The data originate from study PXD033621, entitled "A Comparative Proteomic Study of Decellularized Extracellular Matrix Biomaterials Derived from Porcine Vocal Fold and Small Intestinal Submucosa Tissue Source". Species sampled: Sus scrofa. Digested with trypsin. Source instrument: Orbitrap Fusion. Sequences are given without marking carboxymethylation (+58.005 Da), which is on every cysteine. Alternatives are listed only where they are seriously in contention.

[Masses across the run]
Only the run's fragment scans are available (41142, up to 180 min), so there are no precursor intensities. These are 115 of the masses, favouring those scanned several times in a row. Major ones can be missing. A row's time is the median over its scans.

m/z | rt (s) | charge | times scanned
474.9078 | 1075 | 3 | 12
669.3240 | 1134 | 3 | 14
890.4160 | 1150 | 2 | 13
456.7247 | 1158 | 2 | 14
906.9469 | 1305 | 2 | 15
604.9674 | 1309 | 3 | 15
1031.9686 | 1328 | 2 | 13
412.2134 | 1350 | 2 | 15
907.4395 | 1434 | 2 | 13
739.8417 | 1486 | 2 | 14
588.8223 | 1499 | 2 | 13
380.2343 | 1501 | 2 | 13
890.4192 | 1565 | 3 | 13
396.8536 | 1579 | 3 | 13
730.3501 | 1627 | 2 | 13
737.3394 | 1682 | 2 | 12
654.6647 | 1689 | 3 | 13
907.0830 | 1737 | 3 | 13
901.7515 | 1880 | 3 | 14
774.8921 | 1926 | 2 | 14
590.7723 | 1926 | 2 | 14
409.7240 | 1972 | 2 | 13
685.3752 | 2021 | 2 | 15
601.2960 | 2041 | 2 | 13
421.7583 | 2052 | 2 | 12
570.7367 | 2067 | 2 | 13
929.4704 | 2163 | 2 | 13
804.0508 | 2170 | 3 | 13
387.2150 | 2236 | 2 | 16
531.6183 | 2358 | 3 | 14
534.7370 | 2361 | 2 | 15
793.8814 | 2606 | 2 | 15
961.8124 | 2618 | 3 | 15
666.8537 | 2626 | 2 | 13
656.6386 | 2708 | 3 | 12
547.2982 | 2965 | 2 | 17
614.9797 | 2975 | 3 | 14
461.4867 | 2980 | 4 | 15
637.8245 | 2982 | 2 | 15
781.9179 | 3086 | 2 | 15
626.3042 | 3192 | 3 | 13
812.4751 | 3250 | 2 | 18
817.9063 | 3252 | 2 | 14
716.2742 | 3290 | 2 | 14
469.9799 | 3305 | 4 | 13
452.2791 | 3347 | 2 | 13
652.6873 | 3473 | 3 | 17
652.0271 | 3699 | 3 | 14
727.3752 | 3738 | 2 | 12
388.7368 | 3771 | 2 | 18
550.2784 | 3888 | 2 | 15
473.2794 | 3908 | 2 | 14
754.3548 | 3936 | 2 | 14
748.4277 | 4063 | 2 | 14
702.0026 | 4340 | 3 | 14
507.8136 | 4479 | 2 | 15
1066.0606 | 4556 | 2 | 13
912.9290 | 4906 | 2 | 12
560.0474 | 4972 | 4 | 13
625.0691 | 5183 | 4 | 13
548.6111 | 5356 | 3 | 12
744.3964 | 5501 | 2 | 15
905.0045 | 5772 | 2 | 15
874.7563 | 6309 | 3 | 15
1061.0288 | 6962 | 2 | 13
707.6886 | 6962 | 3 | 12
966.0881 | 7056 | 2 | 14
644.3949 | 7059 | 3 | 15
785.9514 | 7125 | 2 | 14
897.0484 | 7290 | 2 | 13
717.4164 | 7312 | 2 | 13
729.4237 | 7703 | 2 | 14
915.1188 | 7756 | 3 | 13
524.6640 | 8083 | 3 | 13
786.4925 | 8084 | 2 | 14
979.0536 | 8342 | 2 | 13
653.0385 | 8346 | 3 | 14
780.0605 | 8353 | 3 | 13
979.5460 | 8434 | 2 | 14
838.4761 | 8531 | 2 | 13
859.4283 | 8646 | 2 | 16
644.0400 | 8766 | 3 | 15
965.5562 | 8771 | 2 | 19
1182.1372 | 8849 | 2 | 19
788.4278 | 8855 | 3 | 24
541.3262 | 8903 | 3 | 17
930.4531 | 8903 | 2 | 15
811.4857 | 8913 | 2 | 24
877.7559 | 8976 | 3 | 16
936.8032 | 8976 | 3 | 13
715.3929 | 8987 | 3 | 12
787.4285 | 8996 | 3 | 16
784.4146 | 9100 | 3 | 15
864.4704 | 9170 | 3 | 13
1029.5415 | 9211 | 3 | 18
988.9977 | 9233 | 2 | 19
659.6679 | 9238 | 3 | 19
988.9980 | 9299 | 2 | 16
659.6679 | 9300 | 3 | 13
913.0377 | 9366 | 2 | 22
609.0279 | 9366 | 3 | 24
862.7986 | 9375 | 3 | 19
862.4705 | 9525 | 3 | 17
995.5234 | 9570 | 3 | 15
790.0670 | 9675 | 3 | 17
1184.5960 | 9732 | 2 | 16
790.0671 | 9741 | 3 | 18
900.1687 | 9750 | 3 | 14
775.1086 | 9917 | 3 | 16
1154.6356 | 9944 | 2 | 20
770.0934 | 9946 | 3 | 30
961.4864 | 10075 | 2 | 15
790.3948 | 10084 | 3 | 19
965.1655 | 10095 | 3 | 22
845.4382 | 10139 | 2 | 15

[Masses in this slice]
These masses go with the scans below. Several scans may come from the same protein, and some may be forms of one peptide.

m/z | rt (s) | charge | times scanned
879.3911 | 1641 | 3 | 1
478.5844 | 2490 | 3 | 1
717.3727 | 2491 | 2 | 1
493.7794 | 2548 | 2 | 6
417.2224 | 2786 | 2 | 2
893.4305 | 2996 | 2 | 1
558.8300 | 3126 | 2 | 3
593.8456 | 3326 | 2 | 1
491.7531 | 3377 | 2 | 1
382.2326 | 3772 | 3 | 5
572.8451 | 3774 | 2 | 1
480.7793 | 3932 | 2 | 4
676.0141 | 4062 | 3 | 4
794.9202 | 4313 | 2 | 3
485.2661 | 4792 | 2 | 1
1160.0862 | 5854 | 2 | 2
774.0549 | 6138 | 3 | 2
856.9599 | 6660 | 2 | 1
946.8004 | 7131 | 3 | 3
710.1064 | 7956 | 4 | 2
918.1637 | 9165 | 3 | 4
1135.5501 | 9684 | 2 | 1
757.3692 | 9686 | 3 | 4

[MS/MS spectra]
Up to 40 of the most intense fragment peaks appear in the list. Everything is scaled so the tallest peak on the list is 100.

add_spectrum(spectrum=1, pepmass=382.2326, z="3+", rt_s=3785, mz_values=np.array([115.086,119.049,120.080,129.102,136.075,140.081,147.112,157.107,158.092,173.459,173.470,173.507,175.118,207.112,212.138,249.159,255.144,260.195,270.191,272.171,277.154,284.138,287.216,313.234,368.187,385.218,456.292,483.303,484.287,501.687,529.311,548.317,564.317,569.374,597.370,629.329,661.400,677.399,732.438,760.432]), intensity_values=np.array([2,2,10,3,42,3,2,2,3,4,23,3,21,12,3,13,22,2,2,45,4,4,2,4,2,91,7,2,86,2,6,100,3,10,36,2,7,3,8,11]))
Fragment matches: 136.075 -> immonium Y; 157.107 -> y1-H2O; 158.092 -> y1-NH3; 175.118 -> y1; 249.159 -> int LY-CO; 255.144 -> y2-NH3; 270.191 -> b2; 272.171 -> y2; 277.154 -> int LY; 368.187 -> b3-NH3; 385.218 -> b3; 456.292 -> a4; 484.287 -> b4; 548.317 -> y4; 569.374 -> a5; 597.370 -> b5; 661.400 -> y5; 732.438 -> a6; 760.432 -> b6
Proposed sequence: RIDVLYLPR
Probability correct: 0.99

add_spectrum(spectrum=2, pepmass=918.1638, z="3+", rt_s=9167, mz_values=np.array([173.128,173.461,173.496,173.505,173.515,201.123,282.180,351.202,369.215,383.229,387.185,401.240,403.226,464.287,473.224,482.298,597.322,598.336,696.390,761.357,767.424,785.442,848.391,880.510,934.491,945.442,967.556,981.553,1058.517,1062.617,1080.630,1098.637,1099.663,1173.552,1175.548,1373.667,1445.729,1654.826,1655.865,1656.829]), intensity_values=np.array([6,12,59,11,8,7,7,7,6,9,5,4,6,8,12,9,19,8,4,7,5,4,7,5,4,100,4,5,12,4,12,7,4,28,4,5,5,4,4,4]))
Fragment matches: 173.128 -> a2; 201.123 -> b2; 282.180 -> int PIA; 369.215 -> int PIAS; 383.229 -> b4-H2O; 387.185 -> int N[+0.9840]GLT; 401.240 -> b4; 403.226 -> y3; 473.224 -> y8++; 482.298 -> b5-H2O; 597.322 -> int PIASID; 761.357 -> y6; 767.424 -> b8-H2O; 785.442 -> b8; 848.391 -> y7; 880.510 -> b9-H2O; 945.442 -> y8; 981.553 -> b10-H2O; 1058.517 -> y9; 1080.630 -> b11-H2O; 1098.637 -> b11; 1173.552 -> y10; 1373.667 -> y12; 1654.826 -> y15
Proposed sequence: SILSVLN[+0.9840]GLTVPIASIDIPSGWDVER
Probability correct: 0.85

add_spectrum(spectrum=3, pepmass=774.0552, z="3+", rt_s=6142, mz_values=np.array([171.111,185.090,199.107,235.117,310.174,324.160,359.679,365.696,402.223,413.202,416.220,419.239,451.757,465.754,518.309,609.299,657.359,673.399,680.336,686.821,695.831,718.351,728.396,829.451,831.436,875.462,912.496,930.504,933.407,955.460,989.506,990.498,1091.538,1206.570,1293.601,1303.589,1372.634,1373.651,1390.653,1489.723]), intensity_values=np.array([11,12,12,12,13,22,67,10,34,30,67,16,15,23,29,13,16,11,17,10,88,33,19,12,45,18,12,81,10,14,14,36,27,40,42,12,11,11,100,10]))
Fragment matches: 171.111 -> a2; 185.090 -> int PS; 199.107 -> b2; 235.117 -> int PH; 310.174 -> y2; 324.160 -> b6++; 359.679 -> b7++; 413.202 -> b4; 416.220 -> b8++; 419.239 -> int PHAI; 465.754 -> b9++; 518.309 -> int PHAIV; 657.359 -> y5; 686.821 -> y12-H2O++; 695.831 -> y12++; 718.351 -> b7; 728.396 -> y6; 831.436 -> b8; 875.462 -> y7; 912.496 -> b9-H2O; 930.504 -> b9; 990.498 -> y8; 1091.538 -> y9; 1206.570 -> y10; 1293.601 -> y11; 1372.634 -> y12-H2O; 1390.653 -> y12; 1489.723 -> y13
Proposed sequence: TPVDPHAIVPSN[+0.9840]TDFAFSLYK
Probability correct: 0.98

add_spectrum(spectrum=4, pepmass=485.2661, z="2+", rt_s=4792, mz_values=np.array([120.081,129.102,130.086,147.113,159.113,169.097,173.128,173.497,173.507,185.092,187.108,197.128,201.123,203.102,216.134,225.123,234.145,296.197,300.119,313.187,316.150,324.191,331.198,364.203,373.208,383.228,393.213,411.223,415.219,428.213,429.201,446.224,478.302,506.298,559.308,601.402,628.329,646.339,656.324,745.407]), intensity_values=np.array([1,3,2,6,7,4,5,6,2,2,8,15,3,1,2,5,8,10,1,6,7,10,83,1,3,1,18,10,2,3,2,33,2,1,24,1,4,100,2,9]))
Fragment matches: 129.102 -> y1-H2O; 130.086 -> y1-NH3; 147.113 -> y1; 159.113 -> int VS-CO; 169.097 -> int VS-H2O; 173.128 -> int SL-CO; 185.092 -> int PS; 187.108 -> int VS; 197.128 -> a2; 201.123 -> int SL; 216.134 -> y2-H2O; 225.123 -> b2; 234.145 -> y2; 296.197 -> a3; 300.119 -> int DPS; 313.187 -> y3-H2O; 316.150 -> int SLD; 324.191 -> b3; 331.198 -> y3; 364.203 -> y7-H2O++; 373.208 -> y7++; 383.228 -> a4; 393.213 -> b4-H2O; 411.223 -> b4; 415.219 -> int VSLD; 428.213 -> y4-H2O; 429.201 -> y4-NH3; 446.224 -> y4; 506.298 -> b5-H2O; 559.308 -> y5; 628.329 -> y6-H2O; 646.339 -> y6; 745.407 -> y7
Proposed sequence: [-17.0265]-QLVSLDPSK
Probability correct: 0.99

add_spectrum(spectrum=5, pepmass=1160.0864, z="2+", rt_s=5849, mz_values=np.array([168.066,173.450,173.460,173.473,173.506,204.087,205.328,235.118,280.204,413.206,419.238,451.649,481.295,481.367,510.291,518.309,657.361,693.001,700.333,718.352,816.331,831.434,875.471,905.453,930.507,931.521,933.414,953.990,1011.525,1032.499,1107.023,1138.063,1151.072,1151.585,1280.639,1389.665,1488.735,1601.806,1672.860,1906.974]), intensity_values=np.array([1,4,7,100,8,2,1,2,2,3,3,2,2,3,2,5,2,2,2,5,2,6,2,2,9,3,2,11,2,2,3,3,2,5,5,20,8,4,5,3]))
Relative to scan 3, the neutral mass is about 0.99 Da lighter. Shared peaks include scan 3's b4, b7, b8, b9, y5 and y7. Shifted by that mass: that scan's y12 to 1389.665, y13 to 1488.735.
Fragment matches: 413.206 -> b4; 419.238 -> int PHAI; 510.291 -> y4; 518.309 -> int PHAIV; 657.361 -> y5; 700.333 -> b7-H2O; 718.352 -> b7; 831.434 -> b8; 875.471 -> y7; 905.453 -> b17++; 930.507 -> b9; 953.990 -> y17++; 1151.072 -> precursor-H2O++; 1151.585 -> precursor-NH3++; 1389.665 -> y12; 1488.735 -> y13; 1601.806 -> y14; 1672.860 -> y15; 1906.974 -> y17
Proposed sequence: TPVDPHAIVPSNTDFAFSLYK
Probability correct: 0.90

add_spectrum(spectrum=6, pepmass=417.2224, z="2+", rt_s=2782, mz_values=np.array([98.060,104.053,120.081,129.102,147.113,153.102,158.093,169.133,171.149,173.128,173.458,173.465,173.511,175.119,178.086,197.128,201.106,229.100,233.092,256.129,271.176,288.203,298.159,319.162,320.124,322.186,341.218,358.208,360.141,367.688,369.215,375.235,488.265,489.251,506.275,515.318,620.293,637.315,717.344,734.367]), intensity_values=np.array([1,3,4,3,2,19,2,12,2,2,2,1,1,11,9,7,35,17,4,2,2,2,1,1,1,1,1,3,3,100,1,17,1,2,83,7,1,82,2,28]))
Fragment matches: 104.053 -> immonium M; 158.093 -> y1-NH3; 169.133 -> a2; 175.119 -> y1; 197.128 -> b2; 201.106 -> int PM-CO; 229.100 -> int PM; 271.176 -> y2-NH3; 288.203 -> y2; 319.162 -> y5++; 358.208 -> y3-NH3; 360.141 -> int PMM; 367.688 -> y6++; 375.235 -> y3; 488.265 -> y4-H2O; 489.251 -> y4-NH3; 506.275 -> y4; 620.293 -> y5-NH3; 637.315 -> y5; 717.344 -> y6-NH3; 734.367 -> y6
Proposed sequence: VPMMSLR
Probability correct: 0.99

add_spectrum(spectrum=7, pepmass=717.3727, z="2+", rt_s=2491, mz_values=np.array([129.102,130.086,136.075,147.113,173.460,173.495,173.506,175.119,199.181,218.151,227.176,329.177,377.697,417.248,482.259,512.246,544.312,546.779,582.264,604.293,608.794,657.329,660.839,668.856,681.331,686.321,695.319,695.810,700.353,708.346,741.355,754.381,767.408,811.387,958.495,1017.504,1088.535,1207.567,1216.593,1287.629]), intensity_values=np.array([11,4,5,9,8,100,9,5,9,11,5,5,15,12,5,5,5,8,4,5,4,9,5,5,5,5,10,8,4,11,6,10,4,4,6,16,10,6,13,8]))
Fragment matches: 129.102 -> y1-H2O; 130.086 -> y1-NH3; 147.113 -> y1; 199.181 -> a2; 218.151 -> y2; 227.176 -> b2; 329.177 -> y3-NH3; 417.248 -> y4; 482.259 -> y8++; 546.779 -> y9++; 604.293 -> y10++; 608.794 -> b10++; 660.839 -> y11++; 1017.504 -> b8; 1088.535 -> b9; 1207.567 -> y10; 1216.593 -> b10; 1287.629 -> b11
Proposed sequence: LLDEFRQDAQAK
Probability correct: 0.99

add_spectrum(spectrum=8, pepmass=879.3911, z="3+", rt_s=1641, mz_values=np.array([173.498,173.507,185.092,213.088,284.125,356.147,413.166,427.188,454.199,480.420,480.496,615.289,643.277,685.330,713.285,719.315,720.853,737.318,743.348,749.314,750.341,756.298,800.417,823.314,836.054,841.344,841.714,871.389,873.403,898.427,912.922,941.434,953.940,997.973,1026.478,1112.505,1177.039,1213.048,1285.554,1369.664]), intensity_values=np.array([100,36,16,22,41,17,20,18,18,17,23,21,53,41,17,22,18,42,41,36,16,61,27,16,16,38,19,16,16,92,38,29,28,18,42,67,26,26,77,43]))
Fragment matches: 185.092 -> a2; 213.088 -> b2; 284.125 -> b3; 356.147 -> int PEE; 413.166 -> b4; 685.330 -> y13++; 713.285 -> b8; 720.853 -> y14++; 800.417 -> y7; 823.314 -> b9-H2O; 841.344 -> b9; 873.403 -> precursor-H2O+++; 898.427 -> y17++; 953.940 -> y18-NH3++; 997.973 -> y19++; 1026.478 -> y20++; 1112.505 -> y22++; 1177.039 -> y23++; 1369.664 -> y13
Proposed sequence: DPAEGDGAQPEEAPGDGDKPEEIQGK
Probability correct: 0.90

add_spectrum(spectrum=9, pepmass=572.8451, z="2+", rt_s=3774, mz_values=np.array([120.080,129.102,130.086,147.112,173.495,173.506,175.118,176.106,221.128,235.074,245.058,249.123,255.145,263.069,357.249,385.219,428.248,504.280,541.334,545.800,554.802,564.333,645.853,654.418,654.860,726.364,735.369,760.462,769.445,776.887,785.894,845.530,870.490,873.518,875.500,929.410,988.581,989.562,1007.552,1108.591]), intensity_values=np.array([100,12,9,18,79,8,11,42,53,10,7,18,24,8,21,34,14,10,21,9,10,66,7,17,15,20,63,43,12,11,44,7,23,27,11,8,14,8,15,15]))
Fragment matches: 175.118 -> y1; 255.145 -> y2-NH3; 385.219 -> b3; 564.333 -> precursor-NH3++; 873.518 -> b7; 875.500 -> y7; 988.581 -> y8
Proposed sequence: RIDVLYLPR
Probability correct: 0.99
Further peaks fit a co-eluting peptide: FTCTVTHTDLPSPLK [z=3] - 147.112 -> y1; 249.123 -> b2; 357.249 -> y3; 541.334 -> y5; 654.418 -> y6; 769.445 -> y7; 870.490 -> y8; 1007.552 -> y9; 1108.591 -> y10

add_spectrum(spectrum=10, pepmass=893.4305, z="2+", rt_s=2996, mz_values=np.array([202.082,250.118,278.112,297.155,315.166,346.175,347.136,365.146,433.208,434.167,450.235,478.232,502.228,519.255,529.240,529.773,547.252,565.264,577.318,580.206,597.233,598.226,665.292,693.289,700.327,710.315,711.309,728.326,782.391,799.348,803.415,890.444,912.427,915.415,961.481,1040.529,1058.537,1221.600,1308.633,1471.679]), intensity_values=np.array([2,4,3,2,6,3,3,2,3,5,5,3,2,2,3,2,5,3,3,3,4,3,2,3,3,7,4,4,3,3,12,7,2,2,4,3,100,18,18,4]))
Fragment matches: 202.082 -> int SN; 250.118 -> int NY-CO; 278.112 -> int NY; 297.155 -> b3-H2O; 315.166 -> b3; 347.136 -> int SNY-H2O; 365.146 -> int SNY; 450.235 -> a4; 478.232 -> b4; 529.773 -> y10++; 547.252 -> b5-H2O; 565.264 -> b5; 577.318 -> y5; 700.327 -> a6; 710.315 -> b6-H2O; 728.326 -> b6; 803.415 -> y7; 890.444 -> y8; 961.481 -> y9; 1040.529 -> y10-H2O; 1058.537 -> y10; 1221.600 -> y11; 1308.633 -> y12
Proposed sequence: ISNYSYPASPESTELK
Probability correct: 0.99

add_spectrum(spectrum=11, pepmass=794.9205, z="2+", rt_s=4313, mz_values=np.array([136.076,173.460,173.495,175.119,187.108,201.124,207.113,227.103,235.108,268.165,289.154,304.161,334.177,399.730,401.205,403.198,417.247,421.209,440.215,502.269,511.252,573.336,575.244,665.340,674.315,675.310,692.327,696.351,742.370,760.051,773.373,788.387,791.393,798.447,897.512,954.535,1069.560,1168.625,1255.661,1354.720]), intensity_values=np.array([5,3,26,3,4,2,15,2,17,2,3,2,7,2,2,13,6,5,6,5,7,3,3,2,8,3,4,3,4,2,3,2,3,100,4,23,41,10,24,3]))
Fragment matches: 136.076 -> immonium Y; 175.119 -> y1; 187.108 -> int VS; 207.113 -> a2; 235.108 -> b2; 304.161 -> y2; 334.177 -> b3; 399.730 -> y7++; 401.205 -> int VSVD; 403.198 -> b4-H2O; 417.247 -> y3; 421.209 -> b4; 502.269 -> b5-H2O; 573.336 -> y5; 674.315 -> b7-H2O; 692.327 -> b7; 773.373 -> b8-H2O; 791.393 -> b8; 798.447 -> y7; 897.512 -> y8; 954.535 -> y9; 1069.560 -> y10; 1168.625 -> y11; 1255.661 -> y12; 1354.720 -> y13
Proposed sequence: AYVSVDGVPQGVLER
Probability correct: 0.99

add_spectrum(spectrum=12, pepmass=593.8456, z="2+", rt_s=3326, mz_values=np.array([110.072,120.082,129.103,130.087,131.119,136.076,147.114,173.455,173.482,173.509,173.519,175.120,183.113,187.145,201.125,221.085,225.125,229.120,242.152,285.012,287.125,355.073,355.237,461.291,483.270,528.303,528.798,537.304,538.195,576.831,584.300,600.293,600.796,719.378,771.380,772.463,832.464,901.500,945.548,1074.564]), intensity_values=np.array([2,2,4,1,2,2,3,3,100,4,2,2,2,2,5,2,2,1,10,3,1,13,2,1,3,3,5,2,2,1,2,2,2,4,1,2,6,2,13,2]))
Fragment matches: 129.103 -> y1-H2O; 130.087 -> y1-NH3; 147.114 -> y1; 225.125 -> b2-NH3; 242.152 -> b2; 355.237 -> b3; 461.291 -> y3; 528.303 -> y8-H2O++; 528.798 -> y8-NH3++; 537.304 -> y8++; 719.378 -> y5; 832.464 -> y6; 945.548 -> y7
Proposed sequence: IQILEEWKK
Probability correct: 0.99

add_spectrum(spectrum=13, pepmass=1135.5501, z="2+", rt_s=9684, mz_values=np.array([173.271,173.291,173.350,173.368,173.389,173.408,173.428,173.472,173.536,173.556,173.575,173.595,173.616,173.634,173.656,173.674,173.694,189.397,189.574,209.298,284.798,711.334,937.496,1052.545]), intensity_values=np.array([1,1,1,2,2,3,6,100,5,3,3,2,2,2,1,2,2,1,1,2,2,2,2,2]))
Fragment matches: 711.334 -> y6; 937.496 -> y8; 1052.545 -> y9
Proposed sequence: ADGYVDNLAEAVDLLLQHADQ
Probability correct: 0.60

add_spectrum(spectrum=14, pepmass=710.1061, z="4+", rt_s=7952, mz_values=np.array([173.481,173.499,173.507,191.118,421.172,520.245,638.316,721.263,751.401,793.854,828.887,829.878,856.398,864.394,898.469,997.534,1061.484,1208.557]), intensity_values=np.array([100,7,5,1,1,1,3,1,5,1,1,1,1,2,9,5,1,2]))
Fragment matches: 191.118 -> a2; 421.172 -> b4; 520.245 -> b5; 638.316 -> y5; 751.401 -> y6; 828.887 -> b15++; 864.394 -> b16++; 898.469 -> y7; 997.534 -> y8
Proposed sequence: FASDVFSTNFKDPEAAIVFINDYVK
Probability correct: 0.90

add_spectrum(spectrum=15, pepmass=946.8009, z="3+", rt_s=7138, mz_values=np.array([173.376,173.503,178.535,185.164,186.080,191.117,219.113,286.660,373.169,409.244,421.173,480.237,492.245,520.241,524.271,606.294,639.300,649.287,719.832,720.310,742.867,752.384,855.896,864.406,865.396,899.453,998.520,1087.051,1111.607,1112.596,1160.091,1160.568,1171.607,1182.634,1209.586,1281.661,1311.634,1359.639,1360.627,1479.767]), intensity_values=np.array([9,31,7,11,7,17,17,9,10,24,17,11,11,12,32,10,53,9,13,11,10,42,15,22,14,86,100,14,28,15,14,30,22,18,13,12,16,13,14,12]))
Compared with scan 14, the neutral mass is about 0.99 Da heavier. The peaks in common include scan 14's b4, b5 and b16++. Moved by the same mass: scan 14's y5 to 639.300, y6 to 752.384, y7 to 899.453, y8 to 998.520.
Fragment matches: 191.117 -> a2; 219.113 -> b2; 373.169 -> int ASDV; 409.244 -> y3; 421.173 -> b4; 492.245 -> a5; 520.241 -> b5; 524.271 -> y4; 639.300 -> y5; 719.832 -> b13-H2O++; 752.384 -> y6; 855.896 -> b16-NH3++; 864.406 -> b16++; 899.453 -> y7; 998.520 -> y8; 1111.607 -> y9; 1160.091 -> y20++; 1182.634 -> y10; 1359.639 -> b12; 1479.767 -> y13
Proposed sequence: FASDVFSTNFKDPEAAIVFIN[+0.9840]DYVK
Probability correct: 0.99

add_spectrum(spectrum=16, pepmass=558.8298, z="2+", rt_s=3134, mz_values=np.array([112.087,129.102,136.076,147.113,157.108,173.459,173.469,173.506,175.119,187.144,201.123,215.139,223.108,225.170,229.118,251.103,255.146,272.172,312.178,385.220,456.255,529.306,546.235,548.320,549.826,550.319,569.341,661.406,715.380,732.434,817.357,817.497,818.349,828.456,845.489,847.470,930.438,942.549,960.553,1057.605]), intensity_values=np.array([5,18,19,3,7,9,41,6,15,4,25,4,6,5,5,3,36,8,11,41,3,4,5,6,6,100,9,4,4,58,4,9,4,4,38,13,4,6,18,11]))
Fragment matches: 112.087 -> immonium R-NH3; 136.076 -> immonium Y; 157.108 -> y1-H2O; 175.119 -> y1; 201.123 -> int ID-CO; 229.118 -> int ID; 255.146 -> y2-NH3; 272.172 -> y2; 385.220 -> b3; 456.255 -> b4; 548.320 -> y4; 549.826 -> precursor-H2O++; 550.319 -> precursor-NH3++; 569.341 -> b5; 661.406 -> y5; 715.380 -> b6-NH3; 732.434 -> y6; 817.497 -> a7; 828.456 -> b7-NH3; 845.489 -> b7; 847.470 -> y7; 942.549 -> b8; 960.553 -> y8
Proposed sequence: RIDALYLPR
Probability correct: 0.99

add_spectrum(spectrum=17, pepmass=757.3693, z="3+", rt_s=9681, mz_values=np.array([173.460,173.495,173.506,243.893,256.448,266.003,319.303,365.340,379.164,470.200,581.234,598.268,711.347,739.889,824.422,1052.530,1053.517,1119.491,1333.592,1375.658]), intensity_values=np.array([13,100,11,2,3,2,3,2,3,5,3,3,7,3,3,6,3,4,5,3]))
Fragment matches: 470.200 -> y4; 581.234 -> y5-NH3; 598.268 -> y5; 711.347 -> y6; 824.422 -> y7; 1052.530 -> y9; 1053.517 -> b20-H2O++; 1119.491 -> b11; 1333.592 -> b13
Proposed sequence: ADGYVDNLAEAVDLLLQHADQ
Probability correct: 0.90

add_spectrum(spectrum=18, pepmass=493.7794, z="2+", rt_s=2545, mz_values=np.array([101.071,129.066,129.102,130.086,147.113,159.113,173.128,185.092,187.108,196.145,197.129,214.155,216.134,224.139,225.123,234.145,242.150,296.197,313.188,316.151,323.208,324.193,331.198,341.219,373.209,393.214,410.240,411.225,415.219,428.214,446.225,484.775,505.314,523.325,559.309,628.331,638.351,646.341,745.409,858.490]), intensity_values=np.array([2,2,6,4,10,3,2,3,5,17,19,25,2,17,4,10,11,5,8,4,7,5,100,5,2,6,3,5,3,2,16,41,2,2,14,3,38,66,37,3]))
Compared with scan 4, the neutral mass is about 17.03 Da heavier. Shared peaks include scan 4's y1, y2, y3, y4, y5, y6, y7 and y7++. Moved by the same mass: scan 4's b2 to 242.150, b3 to 341.219.
Fragment matches: 101.071 -> a1; 129.102 -> y1-H2O; 130.086 -> y1-NH3; 147.113 -> y1; 159.113 -> int VS-CO; 185.092 -> int PS; 187.108 -> int VS; 214.155 -> a2; 216.134 -> y2-H2O; 224.139 -> b2-H2O; 225.123 -> b2-NH3; 234.145 -> y2; 242.150 -> b2; 313.188 -> y3-H2O; 316.151 -> int SLD; 323.208 -> b3-H2O; 324.193 -> b3-NH3; 331.198 -> y3; 341.219 -> b3; 373.209 -> y7++; 410.240 -> b4-H2O; 411.225 -> b4-NH3; 415.219 -> int VSLD; 428.214 -> y4-H2O; 446.225 -> y4; 484.775 -> precursor-H2O++; 523.325 -> b5-H2O; 559.309 -> y5; 628.331 -> y6-H2O; 638.351 -> b6-H2O; 646.341 -> y6; 745.409 -> y7; 858.490 -> y8
Proposed sequence: QLVSLDPSK
Probability correct: 0.99

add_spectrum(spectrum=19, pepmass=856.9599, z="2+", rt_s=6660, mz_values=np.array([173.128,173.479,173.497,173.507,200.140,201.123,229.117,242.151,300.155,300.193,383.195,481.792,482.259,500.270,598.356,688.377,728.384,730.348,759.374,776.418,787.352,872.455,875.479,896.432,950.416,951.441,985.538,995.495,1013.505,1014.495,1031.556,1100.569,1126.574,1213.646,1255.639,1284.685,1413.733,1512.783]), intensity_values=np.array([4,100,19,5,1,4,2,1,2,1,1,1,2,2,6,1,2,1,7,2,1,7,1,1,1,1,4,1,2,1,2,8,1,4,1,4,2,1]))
Fragment matches: 173.128 -> a2; 201.123 -> b2; 300.155 -> int VEA; 300.193 -> b3; 482.259 -> b5-H2O; 500.270 -> b5; 598.356 -> y6; 728.384 -> b7; 759.374 -> y7; 872.455 -> y8; 985.538 -> y9; 1100.569 -> y10; 1213.646 -> y11; 1284.685 -> y12; 1413.733 -> y13; 1512.783 -> y14
Proposed sequence: TVVEALDILCPSGPIK
Probability correct: 0.99

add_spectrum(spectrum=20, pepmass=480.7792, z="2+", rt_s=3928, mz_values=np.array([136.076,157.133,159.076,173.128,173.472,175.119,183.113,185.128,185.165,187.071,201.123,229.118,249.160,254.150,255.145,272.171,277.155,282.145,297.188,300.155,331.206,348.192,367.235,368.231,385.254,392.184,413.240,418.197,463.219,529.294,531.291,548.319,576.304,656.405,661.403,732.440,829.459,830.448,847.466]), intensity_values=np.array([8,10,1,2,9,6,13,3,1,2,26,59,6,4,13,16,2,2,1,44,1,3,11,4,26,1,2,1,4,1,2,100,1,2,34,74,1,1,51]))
Compared with scan 16, this peptide measures about 156.10 Da lighter. The peaks in common include that scan's y1, y2, y4, y5, y6 and y7. Moved by the same mass: scan 16's b3 to 229.118 (b2 here), b4 to 300.155 (b3 here), b5 to 413.240 (b4 here).
Fragment matches: 136.076 -> immonium Y; 157.133 -> int AL-CO; 159.076 -> int DA-CO; 175.119 -> y1; 185.128 -> int AL; 187.071 -> int DA; 201.123 -> a2; 229.118 -> b2; 249.160 -> int LY-CO; 255.145 -> y2-NH3; 272.171 -> y2; 277.155 -> int LY; 282.145 -> b3-H2O; 300.155 -> b3; 331.206 -> y5++; 348.192 -> int ALY; 368.231 -> y3-NH3; 385.254 -> y3; 413.240 -> b4; 463.219 -> int DALY; 531.291 -> y4-NH3; 548.319 -> y4; 576.304 -> b5; 661.403 -> y5; 732.440 -> y6; 829.459 -> y7-H2O; 830.448 -> y7-NH3; 847.466 -> y7
Proposed sequence: IDALYLPR
Probability correct: 0.99

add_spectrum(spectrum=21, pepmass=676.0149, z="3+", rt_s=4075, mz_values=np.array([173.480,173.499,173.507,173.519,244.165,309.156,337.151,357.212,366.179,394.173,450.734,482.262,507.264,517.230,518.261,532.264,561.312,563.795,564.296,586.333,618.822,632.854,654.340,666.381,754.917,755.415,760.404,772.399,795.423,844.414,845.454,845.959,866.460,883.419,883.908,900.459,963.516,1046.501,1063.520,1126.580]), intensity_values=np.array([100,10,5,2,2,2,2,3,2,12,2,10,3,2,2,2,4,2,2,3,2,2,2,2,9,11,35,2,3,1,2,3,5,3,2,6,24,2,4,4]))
Fragment matches: 357.212 -> b3; 450.734 -> b8++; 482.262 -> y9++; 532.264 -> b9++; 563.795 -> y10++; 564.296 -> y10++ 13C; 618.822 -> y11-H2O++; 666.381 -> y6; 772.399 -> b7; 795.423 -> y7; 866.460 -> y8; 900.459 -> b8; 963.516 -> y9; 1046.501 -> b9-NH3; 1063.520 -> b9; 1126.580 -> y10
Proposed sequence: LKDPGNFQYPAETALAYK
Probability correct: 0.90

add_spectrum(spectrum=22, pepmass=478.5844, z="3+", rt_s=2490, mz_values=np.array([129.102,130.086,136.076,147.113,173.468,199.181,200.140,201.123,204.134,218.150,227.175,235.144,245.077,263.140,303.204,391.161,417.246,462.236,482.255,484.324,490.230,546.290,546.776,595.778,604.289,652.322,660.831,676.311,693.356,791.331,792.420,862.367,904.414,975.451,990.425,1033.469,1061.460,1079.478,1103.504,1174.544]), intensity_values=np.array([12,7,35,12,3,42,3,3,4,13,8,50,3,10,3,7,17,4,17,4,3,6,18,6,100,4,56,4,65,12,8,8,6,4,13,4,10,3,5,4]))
The same neutral mass as scan 7, at another charge and at about the same time. The peaks in common include scan 7's b2, y1, y2, y4, y8++, y9++, y10++ and y11++.
Fragment matches: 129.102 -> y1-H2O; 130.086 -> y1-NH3; 147.113 -> y1; 199.181 -> a2; 200.140 -> y2-H2O; 201.123 -> y2-NH3; 218.150 -> y2; 227.175 -> b2; 245.077 -> int DE; 417.246 -> y4; 482.255 -> y8++; 546.776 -> y9++; 595.778 -> y10-NH3++; 604.289 -> y10++; 652.322 -> y11-NH3++; 660.831 -> y11++
Proposed sequence: LLDEFRQDAQAK
Probability correct: 0.99

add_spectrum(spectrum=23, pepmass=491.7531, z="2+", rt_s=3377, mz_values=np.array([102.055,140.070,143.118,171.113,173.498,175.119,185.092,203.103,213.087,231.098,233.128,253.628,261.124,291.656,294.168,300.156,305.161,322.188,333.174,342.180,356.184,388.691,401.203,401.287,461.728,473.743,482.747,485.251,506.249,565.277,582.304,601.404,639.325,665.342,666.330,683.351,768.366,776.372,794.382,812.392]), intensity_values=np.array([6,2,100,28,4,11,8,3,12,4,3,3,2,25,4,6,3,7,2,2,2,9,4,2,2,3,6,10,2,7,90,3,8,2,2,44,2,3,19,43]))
Fragment matches: 102.055 -> immonium E; 143.118 -> a2; 171.113 -> b2; 175.119 -> y1; 203.103 -> int ET-CO; 213.087 -> int ET-H2O; 231.098 -> int ET; 233.128 -> int PY-CO; 261.124 -> int PY; 291.656 -> y4++; 300.156 -> b3; 305.161 -> y2-NH3; 322.188 -> y2; 333.174 -> y5-H2O++; 342.180 -> y5++; 401.203 -> b4; 482.747 -> precursor-H2O++; 485.251 -> y3; 565.277 -> y4-NH3; 582.304 -> y4; 665.342 -> y5-H2O; 666.330 -> y5-NH3; 683.351 -> y5; 794.382 -> y6-H2O; 812.392 -> y6
Proposed sequence: GLETPYFR
Probability correct: 0.99

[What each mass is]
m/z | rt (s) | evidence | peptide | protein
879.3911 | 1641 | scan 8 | DPAEGDGAQPEEAPGDGDKPEEIQGK | GANAB
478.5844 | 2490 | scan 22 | LLDEFRQDAQAK | Serpin A3-8 (A0A4X1SFV1)
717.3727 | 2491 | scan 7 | LLDEFRQDAQAK | Serpin A3-8 (A0A4X1SFV1)
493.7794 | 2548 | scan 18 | QLVSLDPSK | Serpin A3-8 (A0A4X1SFV1)
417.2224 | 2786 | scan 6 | VPMMSLR | Serpin A3-8 (A0A4X1SFV1)
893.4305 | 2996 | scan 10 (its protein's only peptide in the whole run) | ISNYSYPASPESTELK | ATPase 8 (rests on one peptide)
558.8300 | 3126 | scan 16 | RIDALYLPR | Serpin A3-8 (A0A4X1SFV1)
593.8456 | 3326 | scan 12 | IQILEEWKK | NQO1
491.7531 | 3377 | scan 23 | GLETPYFR | Serpin A3-8 (A0A4X1SFV1)
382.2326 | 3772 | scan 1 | RIDVLYLPR | a variant or close relative of Serpin A3-8 (A0A4X1SFV1)
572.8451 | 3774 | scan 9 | RIDVLYLPR | a variant or close relative of Serpin A3-8 (A0A4X1SFV1)
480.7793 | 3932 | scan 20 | IDALYLPR | Serpin A3-8 (A0A4X1SFV1)
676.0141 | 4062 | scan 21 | LKDPGNFQYPAETALAYK | NQO1
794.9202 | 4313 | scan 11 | AYVSVDGVPQGVLER | Beta-galactosidase (A0A8D1Y4N4)
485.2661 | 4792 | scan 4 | [-17.0265]-QLVSLDPSK | Serpin A3-8 (A0A4X1SFV1)
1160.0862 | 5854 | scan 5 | TPVDPHAIVPSNTDFAFSLYK | Serpin A3-8 (A0A4X1SFV1)
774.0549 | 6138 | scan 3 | TPVDPHAIVPSN[+0.9840]TDFAFSLYK | Serpin A3-8 (A0A4X1SFV1)
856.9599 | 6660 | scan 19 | TVVEALDILCPSGPIK | Beta-galactosidase (A0A8D1Y4N4)
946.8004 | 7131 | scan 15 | FASDVFSTNFKDPEAAIVFIN[+0.9840]DYVK | Serpin A3-8 (A0A4X1SFV1)
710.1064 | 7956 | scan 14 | FASDVFSTNFKDPEAAIVFINDYVK | Serpin A3-8 (A0A4X1SFV1)
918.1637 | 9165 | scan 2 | SILSVLN[+0.9840]GLTVPIASIDIPSGWDVER | APOA1BP
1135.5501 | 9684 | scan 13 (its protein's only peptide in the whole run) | ADGYVDNLAEAVDLLLQHADQ (uncertain) | Phospholysine phosphohistidine inorganic pyrophosphate phosphatase (A0A4X1VB67), if the peptide is right (rests on one peptide)
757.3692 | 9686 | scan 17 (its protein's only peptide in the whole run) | ADGYVDNLAEAVDLLLQHADQ | Phospholysine phosphohistidine inorganic pyrophosphate phosphatase (A0A4X1VB67) (rests on one peptide)

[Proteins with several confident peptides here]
- Scans 1, 3, 4, 5, 6, 7, 9, 14, 15, 16, 18, 20, 22 and 23: 9 peptides of Serpin A3-8 (LOC396685, A0A4X1SFV1) or of its close relatives.
- Scans 11 and 19: 2 peptides of Beta-galactosidase (A0A8D1Y4N4). These scans cover residues 527-542 and 586-600 of its 807 residues.
- Scans 12 and 21: 2 peptides of NAD(P)H dehydrogenase [quinone] 1 (NQO1, A0A8D1K4J0). These scans cover residues 63-80 and 205-213 of its 277 residues.